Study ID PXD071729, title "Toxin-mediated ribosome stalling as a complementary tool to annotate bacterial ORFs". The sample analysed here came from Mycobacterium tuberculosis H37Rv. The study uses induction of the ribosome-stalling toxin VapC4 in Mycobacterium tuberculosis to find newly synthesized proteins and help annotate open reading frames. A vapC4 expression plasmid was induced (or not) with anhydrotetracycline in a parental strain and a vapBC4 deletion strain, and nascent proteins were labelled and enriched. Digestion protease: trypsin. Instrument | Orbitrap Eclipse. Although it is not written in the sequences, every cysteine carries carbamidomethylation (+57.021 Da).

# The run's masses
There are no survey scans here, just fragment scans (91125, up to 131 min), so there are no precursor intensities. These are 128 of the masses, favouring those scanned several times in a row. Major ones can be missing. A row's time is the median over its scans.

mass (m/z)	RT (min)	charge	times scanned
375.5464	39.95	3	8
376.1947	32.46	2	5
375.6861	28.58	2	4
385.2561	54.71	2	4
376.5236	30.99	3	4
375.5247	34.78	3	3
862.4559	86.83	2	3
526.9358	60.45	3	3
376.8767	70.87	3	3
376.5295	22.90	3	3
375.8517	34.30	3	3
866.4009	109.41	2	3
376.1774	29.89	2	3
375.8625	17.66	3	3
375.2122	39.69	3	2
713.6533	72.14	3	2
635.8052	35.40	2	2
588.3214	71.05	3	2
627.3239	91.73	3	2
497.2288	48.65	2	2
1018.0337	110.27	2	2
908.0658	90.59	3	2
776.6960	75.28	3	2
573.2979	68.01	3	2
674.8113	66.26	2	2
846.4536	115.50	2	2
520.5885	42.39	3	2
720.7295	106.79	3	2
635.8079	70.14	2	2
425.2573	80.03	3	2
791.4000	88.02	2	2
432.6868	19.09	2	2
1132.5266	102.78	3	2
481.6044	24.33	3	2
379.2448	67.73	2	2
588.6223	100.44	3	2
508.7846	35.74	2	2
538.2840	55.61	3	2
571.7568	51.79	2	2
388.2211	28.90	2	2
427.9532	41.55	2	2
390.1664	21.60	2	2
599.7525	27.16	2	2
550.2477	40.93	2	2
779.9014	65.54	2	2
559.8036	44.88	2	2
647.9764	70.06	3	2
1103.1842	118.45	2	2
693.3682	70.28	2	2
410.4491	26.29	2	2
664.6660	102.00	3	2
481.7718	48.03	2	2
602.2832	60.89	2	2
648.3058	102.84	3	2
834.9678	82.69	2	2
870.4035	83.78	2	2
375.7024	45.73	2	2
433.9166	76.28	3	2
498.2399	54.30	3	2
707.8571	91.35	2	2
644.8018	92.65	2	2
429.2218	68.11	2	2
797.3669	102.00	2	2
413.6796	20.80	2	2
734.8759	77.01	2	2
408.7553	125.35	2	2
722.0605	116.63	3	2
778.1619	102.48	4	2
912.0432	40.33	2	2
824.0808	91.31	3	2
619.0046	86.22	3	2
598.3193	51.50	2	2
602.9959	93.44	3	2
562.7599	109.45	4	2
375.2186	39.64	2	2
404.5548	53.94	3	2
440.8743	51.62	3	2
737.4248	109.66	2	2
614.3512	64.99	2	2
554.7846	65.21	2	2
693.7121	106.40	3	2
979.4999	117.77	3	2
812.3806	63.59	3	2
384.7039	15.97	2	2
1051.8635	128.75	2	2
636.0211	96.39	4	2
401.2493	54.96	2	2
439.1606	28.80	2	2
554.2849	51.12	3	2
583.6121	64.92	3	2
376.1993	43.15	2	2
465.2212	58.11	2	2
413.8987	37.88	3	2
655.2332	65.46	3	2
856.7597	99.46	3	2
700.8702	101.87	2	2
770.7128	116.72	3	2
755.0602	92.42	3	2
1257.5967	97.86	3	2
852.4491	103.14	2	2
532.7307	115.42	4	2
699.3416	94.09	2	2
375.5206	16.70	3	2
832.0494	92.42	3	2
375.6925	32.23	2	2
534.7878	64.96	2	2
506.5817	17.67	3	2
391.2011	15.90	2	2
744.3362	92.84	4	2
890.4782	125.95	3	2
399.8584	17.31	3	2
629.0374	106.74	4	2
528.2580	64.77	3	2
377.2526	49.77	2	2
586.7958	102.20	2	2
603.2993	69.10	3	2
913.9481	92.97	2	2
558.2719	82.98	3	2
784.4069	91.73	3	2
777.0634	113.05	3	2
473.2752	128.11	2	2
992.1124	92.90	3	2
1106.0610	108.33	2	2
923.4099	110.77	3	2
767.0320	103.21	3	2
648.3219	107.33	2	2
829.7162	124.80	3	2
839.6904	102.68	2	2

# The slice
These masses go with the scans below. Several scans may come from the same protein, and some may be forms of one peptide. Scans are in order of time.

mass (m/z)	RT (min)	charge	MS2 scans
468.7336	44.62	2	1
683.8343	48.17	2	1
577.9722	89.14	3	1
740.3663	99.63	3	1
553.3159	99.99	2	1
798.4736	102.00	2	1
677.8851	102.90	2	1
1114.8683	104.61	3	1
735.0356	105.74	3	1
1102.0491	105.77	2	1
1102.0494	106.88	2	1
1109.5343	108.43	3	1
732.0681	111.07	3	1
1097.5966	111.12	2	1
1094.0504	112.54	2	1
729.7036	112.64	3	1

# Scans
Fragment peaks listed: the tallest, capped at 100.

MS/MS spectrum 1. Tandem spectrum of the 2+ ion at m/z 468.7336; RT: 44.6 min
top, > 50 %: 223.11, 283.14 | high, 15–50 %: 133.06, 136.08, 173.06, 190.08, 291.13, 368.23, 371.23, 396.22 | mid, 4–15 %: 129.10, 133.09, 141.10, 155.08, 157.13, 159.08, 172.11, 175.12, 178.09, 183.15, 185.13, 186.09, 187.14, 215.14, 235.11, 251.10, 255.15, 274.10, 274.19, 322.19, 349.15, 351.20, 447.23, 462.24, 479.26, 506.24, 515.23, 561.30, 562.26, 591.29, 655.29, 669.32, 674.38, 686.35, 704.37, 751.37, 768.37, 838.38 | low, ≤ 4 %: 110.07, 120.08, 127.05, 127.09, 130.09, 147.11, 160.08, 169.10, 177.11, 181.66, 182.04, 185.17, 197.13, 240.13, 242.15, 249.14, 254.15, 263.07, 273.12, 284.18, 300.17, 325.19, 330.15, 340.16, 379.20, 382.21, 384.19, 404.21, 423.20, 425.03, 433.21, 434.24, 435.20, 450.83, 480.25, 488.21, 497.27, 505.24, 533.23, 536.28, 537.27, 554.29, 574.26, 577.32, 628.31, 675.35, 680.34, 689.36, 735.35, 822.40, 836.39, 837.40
Sequence: APIGW[Trp->Kynurenin]NM[Oxidation]K (outside chance, 35%) or something unlisted (favoured, 65%)
Protein: Enoyl-[acyl-carrier-protein] reductase [NADH] (inhA, P9WGR1), if the peptide is right
Peak assignments: y1-H2O (129.10), y1-NH3 (130.09), a2 (141.10), y1 (147.11), b2 (169.10), y7^2+ (433.21), y5-CH4SO (591.29), y5 (655.29), y6-CH4SO (704.37), y6 (768.37)

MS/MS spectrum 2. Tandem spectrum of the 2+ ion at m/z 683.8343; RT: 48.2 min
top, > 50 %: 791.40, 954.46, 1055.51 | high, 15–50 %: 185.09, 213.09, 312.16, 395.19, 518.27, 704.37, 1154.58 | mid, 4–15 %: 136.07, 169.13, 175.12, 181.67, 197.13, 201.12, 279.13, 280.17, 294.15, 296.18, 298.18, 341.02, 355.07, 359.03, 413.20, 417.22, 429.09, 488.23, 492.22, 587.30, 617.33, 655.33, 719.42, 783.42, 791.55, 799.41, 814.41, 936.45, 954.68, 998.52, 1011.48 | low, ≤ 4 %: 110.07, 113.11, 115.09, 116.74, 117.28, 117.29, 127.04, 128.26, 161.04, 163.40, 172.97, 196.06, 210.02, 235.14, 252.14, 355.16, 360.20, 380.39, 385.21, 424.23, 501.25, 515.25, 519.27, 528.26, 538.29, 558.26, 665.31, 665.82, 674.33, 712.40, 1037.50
Sequence: DPVTYSSVTGGQR (secure, 99%)
Protein: Putative cytochrome P450 126 (cyp126, P9WPN9)
Peak assignments: imm Y (136.07), int. PV-CO (169.13), y1 (175.12), a2 (185.09), int. PV (197.13), int. VT (201.12), b2 (213.09), b3-H2O (294.15), int. PVT (298.18), b3 (312.16), y3 (360.20), a4 (385.21), b4-H2O (395.19), b4 (413.20), y4 (417.22), y5-NH3 (501.25), y5 (518.27), y10^2+ (528.26), b5-H2O (558.26), y6 (617.33), y7 (704.37), y8 (791.40), y9-H2O (936.45), y9 (954.46), y10-H2O (1037.50), y10 (1055.51), y11 (1154.58)
Apparently also in the isolation window: PEQHPPITETTTGAASNGCPVVGHM[Oxidation]K/4 at m/z 683.82, with b3 (355.16), y4 (488.23), b4 (492.22), y7 (783.42), b7 (799.41)

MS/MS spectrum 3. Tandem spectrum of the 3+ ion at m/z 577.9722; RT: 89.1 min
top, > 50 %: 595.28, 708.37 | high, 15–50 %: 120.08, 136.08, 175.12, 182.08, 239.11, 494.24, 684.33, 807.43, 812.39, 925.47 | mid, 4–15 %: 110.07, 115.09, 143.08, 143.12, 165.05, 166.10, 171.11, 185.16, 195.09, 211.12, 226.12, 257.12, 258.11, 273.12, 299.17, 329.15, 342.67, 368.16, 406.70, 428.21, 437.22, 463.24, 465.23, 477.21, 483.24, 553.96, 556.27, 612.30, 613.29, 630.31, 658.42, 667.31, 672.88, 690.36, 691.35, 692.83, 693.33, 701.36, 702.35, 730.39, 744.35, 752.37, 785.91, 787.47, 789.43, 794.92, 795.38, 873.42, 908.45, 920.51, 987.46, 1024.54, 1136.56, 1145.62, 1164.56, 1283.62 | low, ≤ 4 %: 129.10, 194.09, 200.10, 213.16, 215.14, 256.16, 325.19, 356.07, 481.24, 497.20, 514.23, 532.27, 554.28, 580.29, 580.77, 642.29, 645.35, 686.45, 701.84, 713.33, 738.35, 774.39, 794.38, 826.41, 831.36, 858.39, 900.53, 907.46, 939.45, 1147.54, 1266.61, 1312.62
Sequence: VAQEQGAQLVLTGFDR (secure, 99%)
Protein: Enoyl-[acyl-carrier-protein] reductase [NADH] (inhA, P9WGR1)
Peak assignments: imm F (120.08), a2 (143.12), b2 (171.11), y1 (175.12), int. LV-CO (185.16), int. AQ (200.10), int. LV (213.16), int. LT (215.14), int. QGA (257.12), int. QE (258.11), y2-NH3 (273.12), b3 (299.17), b4 (428.21), y3 (437.22), y4-NH3 (477.21), y4 (494.24), b5 (556.27), y5 (595.28), b6 (613.29), b7-NH3 (667.31), b7 (684.33), y6-H2O (690.36), y6 (708.37), y7-H2O (789.43), b8-H2O (794.38), y7 (807.43), b8 (812.39), b9-H2O (907.46), b9-NH3 (908.45), y8 (920.51), b9 (925.47), b10 (1024.54)

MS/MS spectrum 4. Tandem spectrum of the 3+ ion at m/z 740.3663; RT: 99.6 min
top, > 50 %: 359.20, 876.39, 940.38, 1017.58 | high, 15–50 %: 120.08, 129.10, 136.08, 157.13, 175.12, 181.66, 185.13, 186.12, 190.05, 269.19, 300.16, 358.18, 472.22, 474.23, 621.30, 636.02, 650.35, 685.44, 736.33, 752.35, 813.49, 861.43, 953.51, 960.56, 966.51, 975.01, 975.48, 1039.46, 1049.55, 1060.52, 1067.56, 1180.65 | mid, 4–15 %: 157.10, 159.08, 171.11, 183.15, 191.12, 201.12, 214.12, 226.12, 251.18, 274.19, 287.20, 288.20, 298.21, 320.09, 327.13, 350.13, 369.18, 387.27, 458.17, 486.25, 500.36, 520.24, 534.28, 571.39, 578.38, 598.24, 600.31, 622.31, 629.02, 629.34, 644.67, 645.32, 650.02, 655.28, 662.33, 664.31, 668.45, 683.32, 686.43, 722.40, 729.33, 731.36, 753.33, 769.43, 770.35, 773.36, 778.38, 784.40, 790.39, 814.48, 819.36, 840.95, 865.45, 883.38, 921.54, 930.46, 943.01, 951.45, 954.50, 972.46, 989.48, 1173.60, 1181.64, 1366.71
Sequence: ALLPIM[Oxidation]NPGGSIVGM[Oxidation]DFDPSR (secure, 99%)
Protein: Enoyl-[acyl-carrier-protein] reductase [NADH] (inhA, P9WGR1)
Peak assignments: imm F (120.08), a2 (157.13), y1 (175.12), b2 (185.13), b3 (298.21), int. GM[Oxidation]D (320.09), int. PIM[Oxidation] (358.18), y3 (359.20), int. PIM[Oxidation]N (472.22), y4 (474.23), y9^2+ (520.24), y5 (621.30), y6 (736.33), b7 (769.43), y7-CH4SO (819.36), y8-CH4SO (876.39), y7 (883.38), y8 (940.38), y9 (1039.46), b11-H2O (1049.55), b11 (1067.56), b12 (1180.65)
Apparently also in the isolation window: LGEYGFQNALIVR/2 at m/z 740.40, with b2 (171.11), y2 (274.19), b3 (300.16), y3 (387.27), y4 (500.36), y5 (571.39), y6 (685.44), y7 (813.49), y9 (1017.58), y12 (1366.71)

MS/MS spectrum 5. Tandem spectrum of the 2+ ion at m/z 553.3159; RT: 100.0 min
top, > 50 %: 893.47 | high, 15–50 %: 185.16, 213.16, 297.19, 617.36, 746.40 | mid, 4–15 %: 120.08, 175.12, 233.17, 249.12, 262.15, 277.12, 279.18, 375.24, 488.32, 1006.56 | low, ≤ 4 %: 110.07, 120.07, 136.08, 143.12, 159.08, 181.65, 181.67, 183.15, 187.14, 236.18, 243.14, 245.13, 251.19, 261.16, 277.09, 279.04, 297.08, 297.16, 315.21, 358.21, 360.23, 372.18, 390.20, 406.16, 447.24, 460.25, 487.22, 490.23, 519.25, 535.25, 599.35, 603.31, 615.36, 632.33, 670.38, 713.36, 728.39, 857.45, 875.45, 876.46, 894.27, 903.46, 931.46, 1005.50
Sequence: VLFEELLSR (secure, 99%)
Protein: Putative cytochrome P450 126 (cyp126, P9WPN9)
Peak assignments: imm F (120.08), y1 (175.12), a2 (185.16), b2 (213.16), int. LF-CO (233.17), int. EL (243.14), y2-NH3 (245.13), int. FE-CO (249.12), int. LF (261.16), y2 (262.15), int. FE (277.12), y3-NH3 (358.21), b3 (360.23), int. EEL (372.18), y3 (375.24), int. LFE (390.20), int. FEE (406.16), y7^2+ (447.24), y4 (488.32), int. LFEE (519.25), y5-H2O (599.35), y5 (617.36), y6-H2O (728.39), y6 (746.40), y7 (893.47), y8 (1006.56)

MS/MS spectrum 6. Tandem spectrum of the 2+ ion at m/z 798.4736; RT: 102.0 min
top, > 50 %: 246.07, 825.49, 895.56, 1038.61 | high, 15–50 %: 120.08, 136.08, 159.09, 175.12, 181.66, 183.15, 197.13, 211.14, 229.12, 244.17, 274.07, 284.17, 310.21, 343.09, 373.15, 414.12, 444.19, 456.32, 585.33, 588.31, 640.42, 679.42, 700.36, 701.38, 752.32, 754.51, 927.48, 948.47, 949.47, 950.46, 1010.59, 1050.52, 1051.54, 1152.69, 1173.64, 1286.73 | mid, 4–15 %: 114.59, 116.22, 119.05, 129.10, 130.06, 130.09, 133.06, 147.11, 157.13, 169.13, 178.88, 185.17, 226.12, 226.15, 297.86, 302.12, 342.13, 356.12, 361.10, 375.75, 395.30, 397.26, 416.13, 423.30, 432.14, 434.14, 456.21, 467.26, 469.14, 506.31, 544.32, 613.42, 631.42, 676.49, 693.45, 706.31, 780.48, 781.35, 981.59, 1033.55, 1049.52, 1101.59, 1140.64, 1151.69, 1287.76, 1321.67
Sequence: LPVLYDPGLATPVLK (secure, 99%)
Protein: GLTT repeat protein (ERS007741_01550, A0A655IRK8)
Peak assignments: y1-H2O (129.10), y1-NH3 (130.09), imm Y (136.08), y1 (147.11), a2 (183.15), b2 (211.14), b3 (310.21), a4 (395.30), b4 (423.30), y4 (456.32), int. PVLYD (588.31), b6 (701.38), y9 (895.56), y10 (1010.59), b11 (1140.64), y11 (1173.64), y12 (1286.73)
Apparently also in the isolation window: WADALGGVPLAFIHK/2 at m/z 797.94, with y2 (284.17), b3 (373.15), y3 (397.26), b4 (444.19), y7 (825.49), y9 (981.59), y10 (1038.61), y11 (1151.69)

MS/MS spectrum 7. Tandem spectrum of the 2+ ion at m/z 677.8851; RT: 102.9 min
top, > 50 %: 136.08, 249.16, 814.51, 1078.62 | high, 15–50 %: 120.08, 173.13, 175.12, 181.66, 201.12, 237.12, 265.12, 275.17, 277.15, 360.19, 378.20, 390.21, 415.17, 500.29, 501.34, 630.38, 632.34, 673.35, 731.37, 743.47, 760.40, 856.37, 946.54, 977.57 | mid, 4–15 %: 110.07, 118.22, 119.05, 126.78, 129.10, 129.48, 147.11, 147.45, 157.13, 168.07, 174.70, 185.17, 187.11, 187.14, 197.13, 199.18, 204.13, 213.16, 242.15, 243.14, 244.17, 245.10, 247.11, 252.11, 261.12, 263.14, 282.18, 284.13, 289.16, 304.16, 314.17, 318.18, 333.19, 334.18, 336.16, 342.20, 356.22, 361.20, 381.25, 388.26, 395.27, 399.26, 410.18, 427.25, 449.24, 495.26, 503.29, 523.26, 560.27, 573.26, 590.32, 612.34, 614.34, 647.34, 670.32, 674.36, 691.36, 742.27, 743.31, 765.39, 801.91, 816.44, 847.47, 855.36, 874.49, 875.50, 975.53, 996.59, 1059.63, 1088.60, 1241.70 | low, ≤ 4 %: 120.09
Sequence: LYTYALELIAGK (secure, 99%)
Protein: Putative cytochrome P450 126 (cyp126, P9WPN9)
Peak assignments: y1-H2O (129.10), imm Y (136.08), y1 (147.11), y2-NH3 (187.11), y2 (204.13), a2 (249.16), y3 (275.17), b2 (277.15), int. ALE (314.17), int. LEL (356.22), b3-H2O (360.19), b3 (378.20), y4 (388.26), int. ALEL (427.25), int. TYAL (449.24), y5 (501.34), b4-H2O (523.26), y11-H2O^2+ (612.34), y6 (630.38), y7 (743.47), y8 (814.51), y9 (977.57), y10 (1078.62)
Apparently also in the isolation window: NHYPDDIEATIQEITGGR/3 at m/z 676.99, with y1 (175.12), b2 (252.11), y3 (289.16), y4 (390.21), b3 (415.17), y5 (503.29), y6 (632.34), y7 (760.40), b7 (855.36)

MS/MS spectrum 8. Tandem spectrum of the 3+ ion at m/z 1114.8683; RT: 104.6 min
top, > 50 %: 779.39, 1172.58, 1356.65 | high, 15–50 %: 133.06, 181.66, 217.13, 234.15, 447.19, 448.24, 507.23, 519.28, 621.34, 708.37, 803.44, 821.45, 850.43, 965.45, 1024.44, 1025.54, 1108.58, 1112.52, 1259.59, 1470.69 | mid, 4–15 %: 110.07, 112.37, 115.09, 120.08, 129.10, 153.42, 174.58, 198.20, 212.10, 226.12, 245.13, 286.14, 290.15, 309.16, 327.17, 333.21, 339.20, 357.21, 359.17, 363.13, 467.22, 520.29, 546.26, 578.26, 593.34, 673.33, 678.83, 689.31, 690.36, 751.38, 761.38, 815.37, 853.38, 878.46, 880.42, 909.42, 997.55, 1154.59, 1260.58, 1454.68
Sequence: LDGVVHSIGFM[Oxidation]PQTGM[Oxidation]GINPFFDAPYADVSK (secure, 99%)
Protein: Enoyl-[acyl-carrier-protein] reductase [NADH] (inhA, P9WGR1)
Peak assignments: imm H (110.07), imm F (120.08), y1-H2O (129.10), int. NP (212.10), int. PF-CO (217.13), int. PQ (226.12), y2 (234.15), int. PF (245.13), b3 (286.14), int. PQT-H2O (309.16), int. PQT (327.17), y3 (333.21), int. NPF (359.17), int. TGM[Oxidation]G (363.13), int. DAPY (447.19), y4 (448.24), int. PFFD (507.23), y5 (519.28), int. PYADV (546.26), int. PFFDA (578.26), a6 (593.34), b6 (621.34), y12^2+ (678.83), b7-H2O (690.36), b7 (708.37), y7-H2O (761.38), y7 (779.39), b8-H2O (803.44), b8 (821.45), y8 (850.43), b17^2+ (880.42), y9 (965.45), a10 (997.55), b10 (1025.54), b11-CH4SO (1108.58), y10 (1112.52), b11 (1172.58), y11 (1259.59), y12 (1356.65), y13 (1470.69)

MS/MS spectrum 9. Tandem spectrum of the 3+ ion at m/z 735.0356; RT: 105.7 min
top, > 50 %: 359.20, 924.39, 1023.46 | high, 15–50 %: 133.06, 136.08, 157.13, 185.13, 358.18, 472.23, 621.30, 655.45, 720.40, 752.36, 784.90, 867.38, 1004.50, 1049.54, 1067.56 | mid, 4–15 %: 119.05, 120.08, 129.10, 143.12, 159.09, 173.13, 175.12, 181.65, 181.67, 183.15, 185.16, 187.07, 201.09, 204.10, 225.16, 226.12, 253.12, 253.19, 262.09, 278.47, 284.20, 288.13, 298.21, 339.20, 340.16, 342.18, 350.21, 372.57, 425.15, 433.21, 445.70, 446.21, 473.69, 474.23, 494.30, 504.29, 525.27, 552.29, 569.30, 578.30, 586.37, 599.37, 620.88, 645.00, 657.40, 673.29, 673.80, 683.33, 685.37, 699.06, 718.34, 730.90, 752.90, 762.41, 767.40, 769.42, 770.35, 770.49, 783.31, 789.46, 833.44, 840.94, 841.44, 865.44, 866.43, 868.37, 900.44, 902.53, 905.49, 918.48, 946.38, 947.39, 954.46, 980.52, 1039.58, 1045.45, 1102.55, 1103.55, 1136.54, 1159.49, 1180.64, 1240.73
Compared with scan 4, this peptide measures about 15.99 Da lighter. Shared peaks include that scan's b3, b7, b11, b12, y1, y3, y4 and y5. Shifted by that mass: scan 4's y7 to 867.38, y8 to 924.39, y9 to 1023.46.
Sequence: ALLPIM[Oxidation]NPGGSIVGMDFDPSR (secure, 99%)
Protein: Enoyl-[acyl-carrier-protein] reductase [NADH] (inhA, P9WGR1)
Peak assignments: imm F (120.08), a2 (157.13), y1 (175.12), b2 (185.13), int. M[Oxidation]N (262.09), b3 (298.21), y3-NH3 (342.18), int. PIM[Oxidation] (358.18), y3 (359.20), int. PIM[Oxidation]N (472.23), y4 (474.23), y5 (621.30), b7 (769.42), y7 (867.38), b9-H2O (905.49), y8 (924.39), b10 (980.52), y9 (1023.46), b11-H2O (1049.54), b11 (1067.56), y10 (1136.54), b12 (1180.64)

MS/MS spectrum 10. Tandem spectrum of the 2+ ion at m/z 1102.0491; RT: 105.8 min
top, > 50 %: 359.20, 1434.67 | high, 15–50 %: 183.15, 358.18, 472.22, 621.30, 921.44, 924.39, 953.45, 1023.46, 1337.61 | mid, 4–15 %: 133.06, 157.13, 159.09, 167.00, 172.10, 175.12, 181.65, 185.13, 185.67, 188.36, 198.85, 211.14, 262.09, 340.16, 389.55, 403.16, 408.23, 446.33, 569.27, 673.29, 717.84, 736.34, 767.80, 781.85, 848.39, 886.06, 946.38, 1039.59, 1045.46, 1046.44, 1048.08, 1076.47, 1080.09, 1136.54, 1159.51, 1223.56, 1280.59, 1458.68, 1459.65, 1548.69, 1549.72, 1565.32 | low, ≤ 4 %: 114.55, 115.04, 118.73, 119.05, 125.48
The same neutral mass as scan 9, at another charge and at about the same time. Recurring here: that scan's b2, y1, y3, y5, y8, y9 and y10.
Sequence: ALLPIM[Oxidation]NPGGSIVGMDFDPSR (secure, 99%)
Protein: Enoyl-[acyl-carrier-protein] reductase [NADH] (inhA, P9WGR1)
Peak assignments: a2 (157.13), y1 (175.12), int. LP-CO (183.15), b2 (185.13), int. LP (211.14), int. M[Oxidation]N (262.09), int. PIM[Oxidation] (358.18), y3 (359.20), int. VGMD (403.16), int. PIM[Oxidation]N (472.22), int. PIM[Oxidation]NP (569.27), y5 (621.30), y14^2+ (717.84), y6 (736.34), y16^2+ (848.39), y18-CH4SO^2+ (921.44), y8 (924.39), y18^2+ (953.45), y9 (1023.46), y10 (1136.54), y11 (1223.56), y12 (1280.59), y13 (1337.61), y14 (1434.67)

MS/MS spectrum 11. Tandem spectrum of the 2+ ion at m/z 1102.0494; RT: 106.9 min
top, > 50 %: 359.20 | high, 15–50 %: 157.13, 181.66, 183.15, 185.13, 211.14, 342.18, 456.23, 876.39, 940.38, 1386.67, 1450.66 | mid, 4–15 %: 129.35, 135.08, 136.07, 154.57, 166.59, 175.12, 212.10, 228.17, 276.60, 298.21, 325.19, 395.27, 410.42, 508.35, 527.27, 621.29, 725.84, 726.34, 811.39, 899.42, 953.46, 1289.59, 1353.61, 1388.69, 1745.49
Same precursor as scan 10. A modification may sit on another residue here, which would move the fragments between the two sites. Recurring here: scan 10's b2, y1, y3, y5 and y18^2+.
Sequence: ALLPIMNPGGSIVGM[Oxidation]DFDPSR (secure, 99%)
Protein: Enoyl-[acyl-carrier-protein] reductase [NADH] (inhA, P9WGR1)
Peak assignments: a2 (157.13), y1 (175.12), int. LP-CO (183.15), b2 (185.13), int. LP (211.14), int. NP (212.10), b3 (298.21), int. PIM (342.18), y3 (359.20), b4 (395.27), int. PIMN (456.23), b5 (508.35), y5 (621.29), y14^2+ (725.84), y14^2+ isotope (726.34), y8-CH4SO (876.39), y8 (940.38), y18^2+ (953.46), y13 (1353.61), y14-CH4SO (1386.67), y14 (1450.66)

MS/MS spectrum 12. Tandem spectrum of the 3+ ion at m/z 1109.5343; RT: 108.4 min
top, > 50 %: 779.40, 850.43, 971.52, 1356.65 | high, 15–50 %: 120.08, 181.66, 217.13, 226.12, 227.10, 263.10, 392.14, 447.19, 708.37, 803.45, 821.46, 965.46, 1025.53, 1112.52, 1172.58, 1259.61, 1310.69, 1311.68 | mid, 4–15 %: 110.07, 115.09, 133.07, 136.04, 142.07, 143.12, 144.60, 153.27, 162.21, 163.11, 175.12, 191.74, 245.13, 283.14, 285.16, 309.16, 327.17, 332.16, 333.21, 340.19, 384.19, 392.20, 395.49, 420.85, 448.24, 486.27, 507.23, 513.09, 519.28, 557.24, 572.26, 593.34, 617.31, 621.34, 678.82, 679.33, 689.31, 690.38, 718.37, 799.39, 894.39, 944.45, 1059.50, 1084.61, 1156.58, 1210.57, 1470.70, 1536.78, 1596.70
Against scan 8, this peptide measures about 16.00 Da lighter. Shared peaks include scan 8's y7, y8, y9, y10, y11, y12, y12^2+ and y13.
Sequence: LDGVVHSIGFM[Oxidation]PQTGMGINPFFDAPYADVSK (favoured, 80%) or LDGVVHSIGFMPQTGM[Oxidation]GINPFFDAPYADVSK (outside chance, 15%)
Localization is not certain.
Protein: Enoyl-[acyl-carrier-protein] reductase [NADH] (inhA, P9WGR1)
Peak assignments, taking the likeliest candidate: imm H (110.07), imm F (120.08), int. PF-CO (217.13), int. PQ (226.12), int. PF (245.13), int. FD (263.10), int. GIN (285.16), int. PQT-H2O (309.16), int. PQT (327.17), int. APY (332.16), y3 (333.21), int. PQTG (384.19), int. PFF (392.20), int. DAPY (447.19), y4 (448.24), int. PFFD (507.23), y5 (519.28), b6 (621.34), y12^2+ (678.82), b7 (708.37), y7 (779.40), b8-H2O (803.45), b8 (821.46), y8 (850.43), y9 (965.46), b10 (1025.53), y10 (1112.52), b11 (1172.58), y11 (1259.61), y12 (1356.65), y13 (1470.70)

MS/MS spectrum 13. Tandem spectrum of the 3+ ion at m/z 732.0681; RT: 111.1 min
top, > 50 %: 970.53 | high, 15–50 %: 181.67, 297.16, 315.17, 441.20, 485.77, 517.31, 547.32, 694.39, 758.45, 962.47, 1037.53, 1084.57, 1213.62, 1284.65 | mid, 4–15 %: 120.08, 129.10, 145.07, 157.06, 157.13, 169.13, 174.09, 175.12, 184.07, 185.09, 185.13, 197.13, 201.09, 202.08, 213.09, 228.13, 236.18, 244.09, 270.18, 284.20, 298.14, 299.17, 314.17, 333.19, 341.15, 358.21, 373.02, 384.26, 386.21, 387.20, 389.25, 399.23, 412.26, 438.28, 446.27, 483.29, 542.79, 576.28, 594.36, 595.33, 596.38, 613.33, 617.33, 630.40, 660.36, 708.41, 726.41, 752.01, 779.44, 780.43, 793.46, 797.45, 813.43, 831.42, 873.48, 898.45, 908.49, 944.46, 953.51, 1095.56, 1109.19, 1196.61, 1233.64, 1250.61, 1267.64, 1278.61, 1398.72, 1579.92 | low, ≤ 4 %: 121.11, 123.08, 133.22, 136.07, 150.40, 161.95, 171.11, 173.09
Sequence: NSIAGGLLALAENPDQLQTLR (secure, 99%)
Protein: Putative cytochrome P450 126 (cyp126, P9WPN9)
Peak assignments: int. IA-CO (157.13), int. GL (171.11), int. AE-CO (173.09), a2 (174.09), y1 (175.12), b2-H2O (184.07), int. PD-CO (185.09), int. IA (185.13), int. AE (201.09), b2 (202.08), int. PD (213.09), int. GGL (228.13), int. EN (244.09), int. GLL (284.20), b3-H2O (297.16), b3-NH3 (298.14), int. IAGG (299.17), int. LAE (314.17), b3 (315.17), int. ENP (341.15), b4 (386.21), y3 (389.25), y8^2+ (485.77), y4 (517.31), y9^2+ (542.79), b7-H2O (595.33), b7 (613.33), y5 (630.40), b8-H2O (708.41), b8 (726.41), y6 (758.45), b9-H2O (779.44), b9-NH3 (780.43), b9 (797.45), y7 (873.48), y8-NH3 (953.51), y8 (970.53), y9 (1084.57), y10-NH3 (1196.61), y10 (1213.62), y11-NH3 (1267.64), y11 (1284.65)

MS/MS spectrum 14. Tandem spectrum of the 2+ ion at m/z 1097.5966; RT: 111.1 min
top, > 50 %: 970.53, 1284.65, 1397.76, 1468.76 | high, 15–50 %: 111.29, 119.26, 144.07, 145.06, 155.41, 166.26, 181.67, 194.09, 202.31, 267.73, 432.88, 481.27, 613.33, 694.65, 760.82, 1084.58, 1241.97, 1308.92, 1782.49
The same neutral mass as scan 13, at another charge and at about the same time. Recurring here: that scan's b7, y8, y9 and y11.
Sequence: NSIAGGLLALAENPDQLQTLR (probable, 90%)
Protein: Putative cytochrome P450 126 (cyp126, P9WPN9)
Peak assignments: b7 (613.33), y8 (970.53), y9 (1084.58), y11 (1284.65), y12 (1397.76), y13 (1468.76)

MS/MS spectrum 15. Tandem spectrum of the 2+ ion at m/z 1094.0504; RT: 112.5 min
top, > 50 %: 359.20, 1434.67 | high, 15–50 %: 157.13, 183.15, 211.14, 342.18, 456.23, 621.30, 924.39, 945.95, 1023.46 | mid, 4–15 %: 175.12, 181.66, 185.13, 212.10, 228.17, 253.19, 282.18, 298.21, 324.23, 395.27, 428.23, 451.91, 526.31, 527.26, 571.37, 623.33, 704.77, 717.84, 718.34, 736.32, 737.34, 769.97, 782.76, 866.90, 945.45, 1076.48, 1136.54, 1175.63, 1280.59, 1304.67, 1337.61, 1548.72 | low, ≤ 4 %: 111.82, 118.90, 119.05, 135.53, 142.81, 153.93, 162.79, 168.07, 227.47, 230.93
Against scan 10, this peptide measures about 16.00 Da lighter. Recurring here: scan 10's y6, y8, y9, y10, y12, y13, y14 and y14^2+. Shifted by that mass, divided by the ion's charge: that scan's y18^2+ to 945.45.
Sequence: ALLPIMNPGGSIVGMDFDPSR (secure, 99%)
Protein: Enoyl-[acyl-carrier-protein] reductase [NADH] (inhA, P9WGR1)
Peak assignments: a2 (157.13), y1 (175.12), int. LP-CO (183.15), b2 (185.13), int. LP (211.14), int. NP (212.10), b3 (298.21), int. LLP (324.23), int. PIM (342.18), y3 (359.20), b4 (395.27), y4-H2O (456.23), y5 (621.30), y14^2+ (717.84), y14^2+ isotope (718.34), y6 (736.32), y8 (924.39), y18^2+ (945.45), y18^2+ isotope (945.95), y9 (1023.46), y10 (1136.54), y12 (1280.59), y13 (1337.61), y14 (1434.67), y15 (1548.72)

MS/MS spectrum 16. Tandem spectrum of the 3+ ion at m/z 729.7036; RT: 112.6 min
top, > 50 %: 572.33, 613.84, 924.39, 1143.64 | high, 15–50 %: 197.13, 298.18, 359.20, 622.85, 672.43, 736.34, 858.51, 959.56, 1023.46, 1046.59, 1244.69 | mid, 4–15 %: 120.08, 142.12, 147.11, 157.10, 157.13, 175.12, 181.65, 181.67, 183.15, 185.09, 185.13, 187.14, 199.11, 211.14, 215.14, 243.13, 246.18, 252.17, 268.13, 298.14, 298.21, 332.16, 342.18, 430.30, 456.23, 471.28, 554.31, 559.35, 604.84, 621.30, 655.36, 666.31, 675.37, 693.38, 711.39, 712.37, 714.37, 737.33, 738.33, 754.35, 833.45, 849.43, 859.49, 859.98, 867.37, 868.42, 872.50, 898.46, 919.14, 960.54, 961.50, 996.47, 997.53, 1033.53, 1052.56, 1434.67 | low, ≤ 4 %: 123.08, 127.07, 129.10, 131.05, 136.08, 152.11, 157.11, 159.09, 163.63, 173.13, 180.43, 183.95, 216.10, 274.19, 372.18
The same neutral mass as scan 15, at another charge and at about the same time. Recurring here: scan 15's b3, y1, y3, y5, y6, y8, y9 and y14.
Sequence: ALLPIMNPGGSIVGMDFDPSR (secure, 99%)
Protein: Enoyl-[acyl-carrier-protein] reductase [NADH] (inhA, P9WGR1)
Peak assignments: imm F (120.08), y1-H2O (157.11), a2 (157.13), y1 (175.12), b2 (185.13), b3 (298.21), y3-NH3 (342.18), y3 (359.20), y4-H2O (456.23), y5 (621.30), y6 (736.34), b8-NH3 (833.45), y7 (867.37), y8 (924.39), y9 (1023.46), y14 (1434.67)
Apparently also in the isolation window: LTTPSTWLEALVK/2 at m/z 729.91, with y1 (147.11), b2 (215.14), y2 (246.18), y4 (430.30), y6 (672.43), y7 (858.51), y8 (959.56), y9 (1046.59), y10 (1143.64), y11 (1244.69)

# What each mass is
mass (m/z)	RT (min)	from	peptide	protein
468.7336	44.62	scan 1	APIGW[Trp->Kynurenin]NM[Oxidation]K (only a guess)	inhA, if the peptide is right
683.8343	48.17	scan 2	DPVTYSSVTGGQR	cyp126
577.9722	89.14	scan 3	VAQEQGAQLVLTGFDR	inhA
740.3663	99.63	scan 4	ALLPIM[Oxidation]NPGGSIVGM[Oxidation]DFDPSR	inhA
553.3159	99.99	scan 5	VLFEELLSR	cyp126
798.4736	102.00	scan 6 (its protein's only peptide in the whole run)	LPVLYDPGLATPVLK	GLTT repeat protein (A0A655IRK8) (rests on one peptide)
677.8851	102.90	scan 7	LYTYALELIAGK	cyp126
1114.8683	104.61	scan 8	LDGVVHSIGFM[Oxidation]PQTGM[Oxidation]GINPFFDAPYADVSK	inhA
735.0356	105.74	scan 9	ALLPIM[Oxidation]NPGGSIVGMDFDPSR	inhA
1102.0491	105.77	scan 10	ALLPIM[Oxidation]NPGGSIVGMDFDPSR	inhA
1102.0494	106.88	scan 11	ALLPIMNPGGSIVGM[Oxidation]DFDPSR	inhA
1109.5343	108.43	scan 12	LDGVVHSIGFM[Oxidation]PQTGMGINPFFDAPYADVSK (site uncertain)	inhA
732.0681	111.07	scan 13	NSIAGGLLALAENPDQLQTLR	cyp126
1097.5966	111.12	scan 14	NSIAGGLLALAENPDQLQTLR	cyp126
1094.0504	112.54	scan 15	ALLPIMNPGGSIVGMDFDPSR	inhA
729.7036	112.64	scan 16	ALLPIMNPGGSIVGMDFDPSR	inhA

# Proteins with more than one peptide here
- Scans 2, 5, 7, 13 and 14: 4 peptides of Putative cytochrome P450 126 (cyp126, P9WPN9). These scans cover residues 66-78, 202-213, 260-280 and 375-383 of its 414 residues.
- Scans 3, 4, 8, 9, 10, 11, 12, 15 and 16: 3 peptides of Enoyl-[acyl-carrier-protein] reductase [NADH] (inhA, P9WGR1). These scans cover residues 28-43, 88-118 and 133-153 of its 269 residues. Scan 1 may belong here too.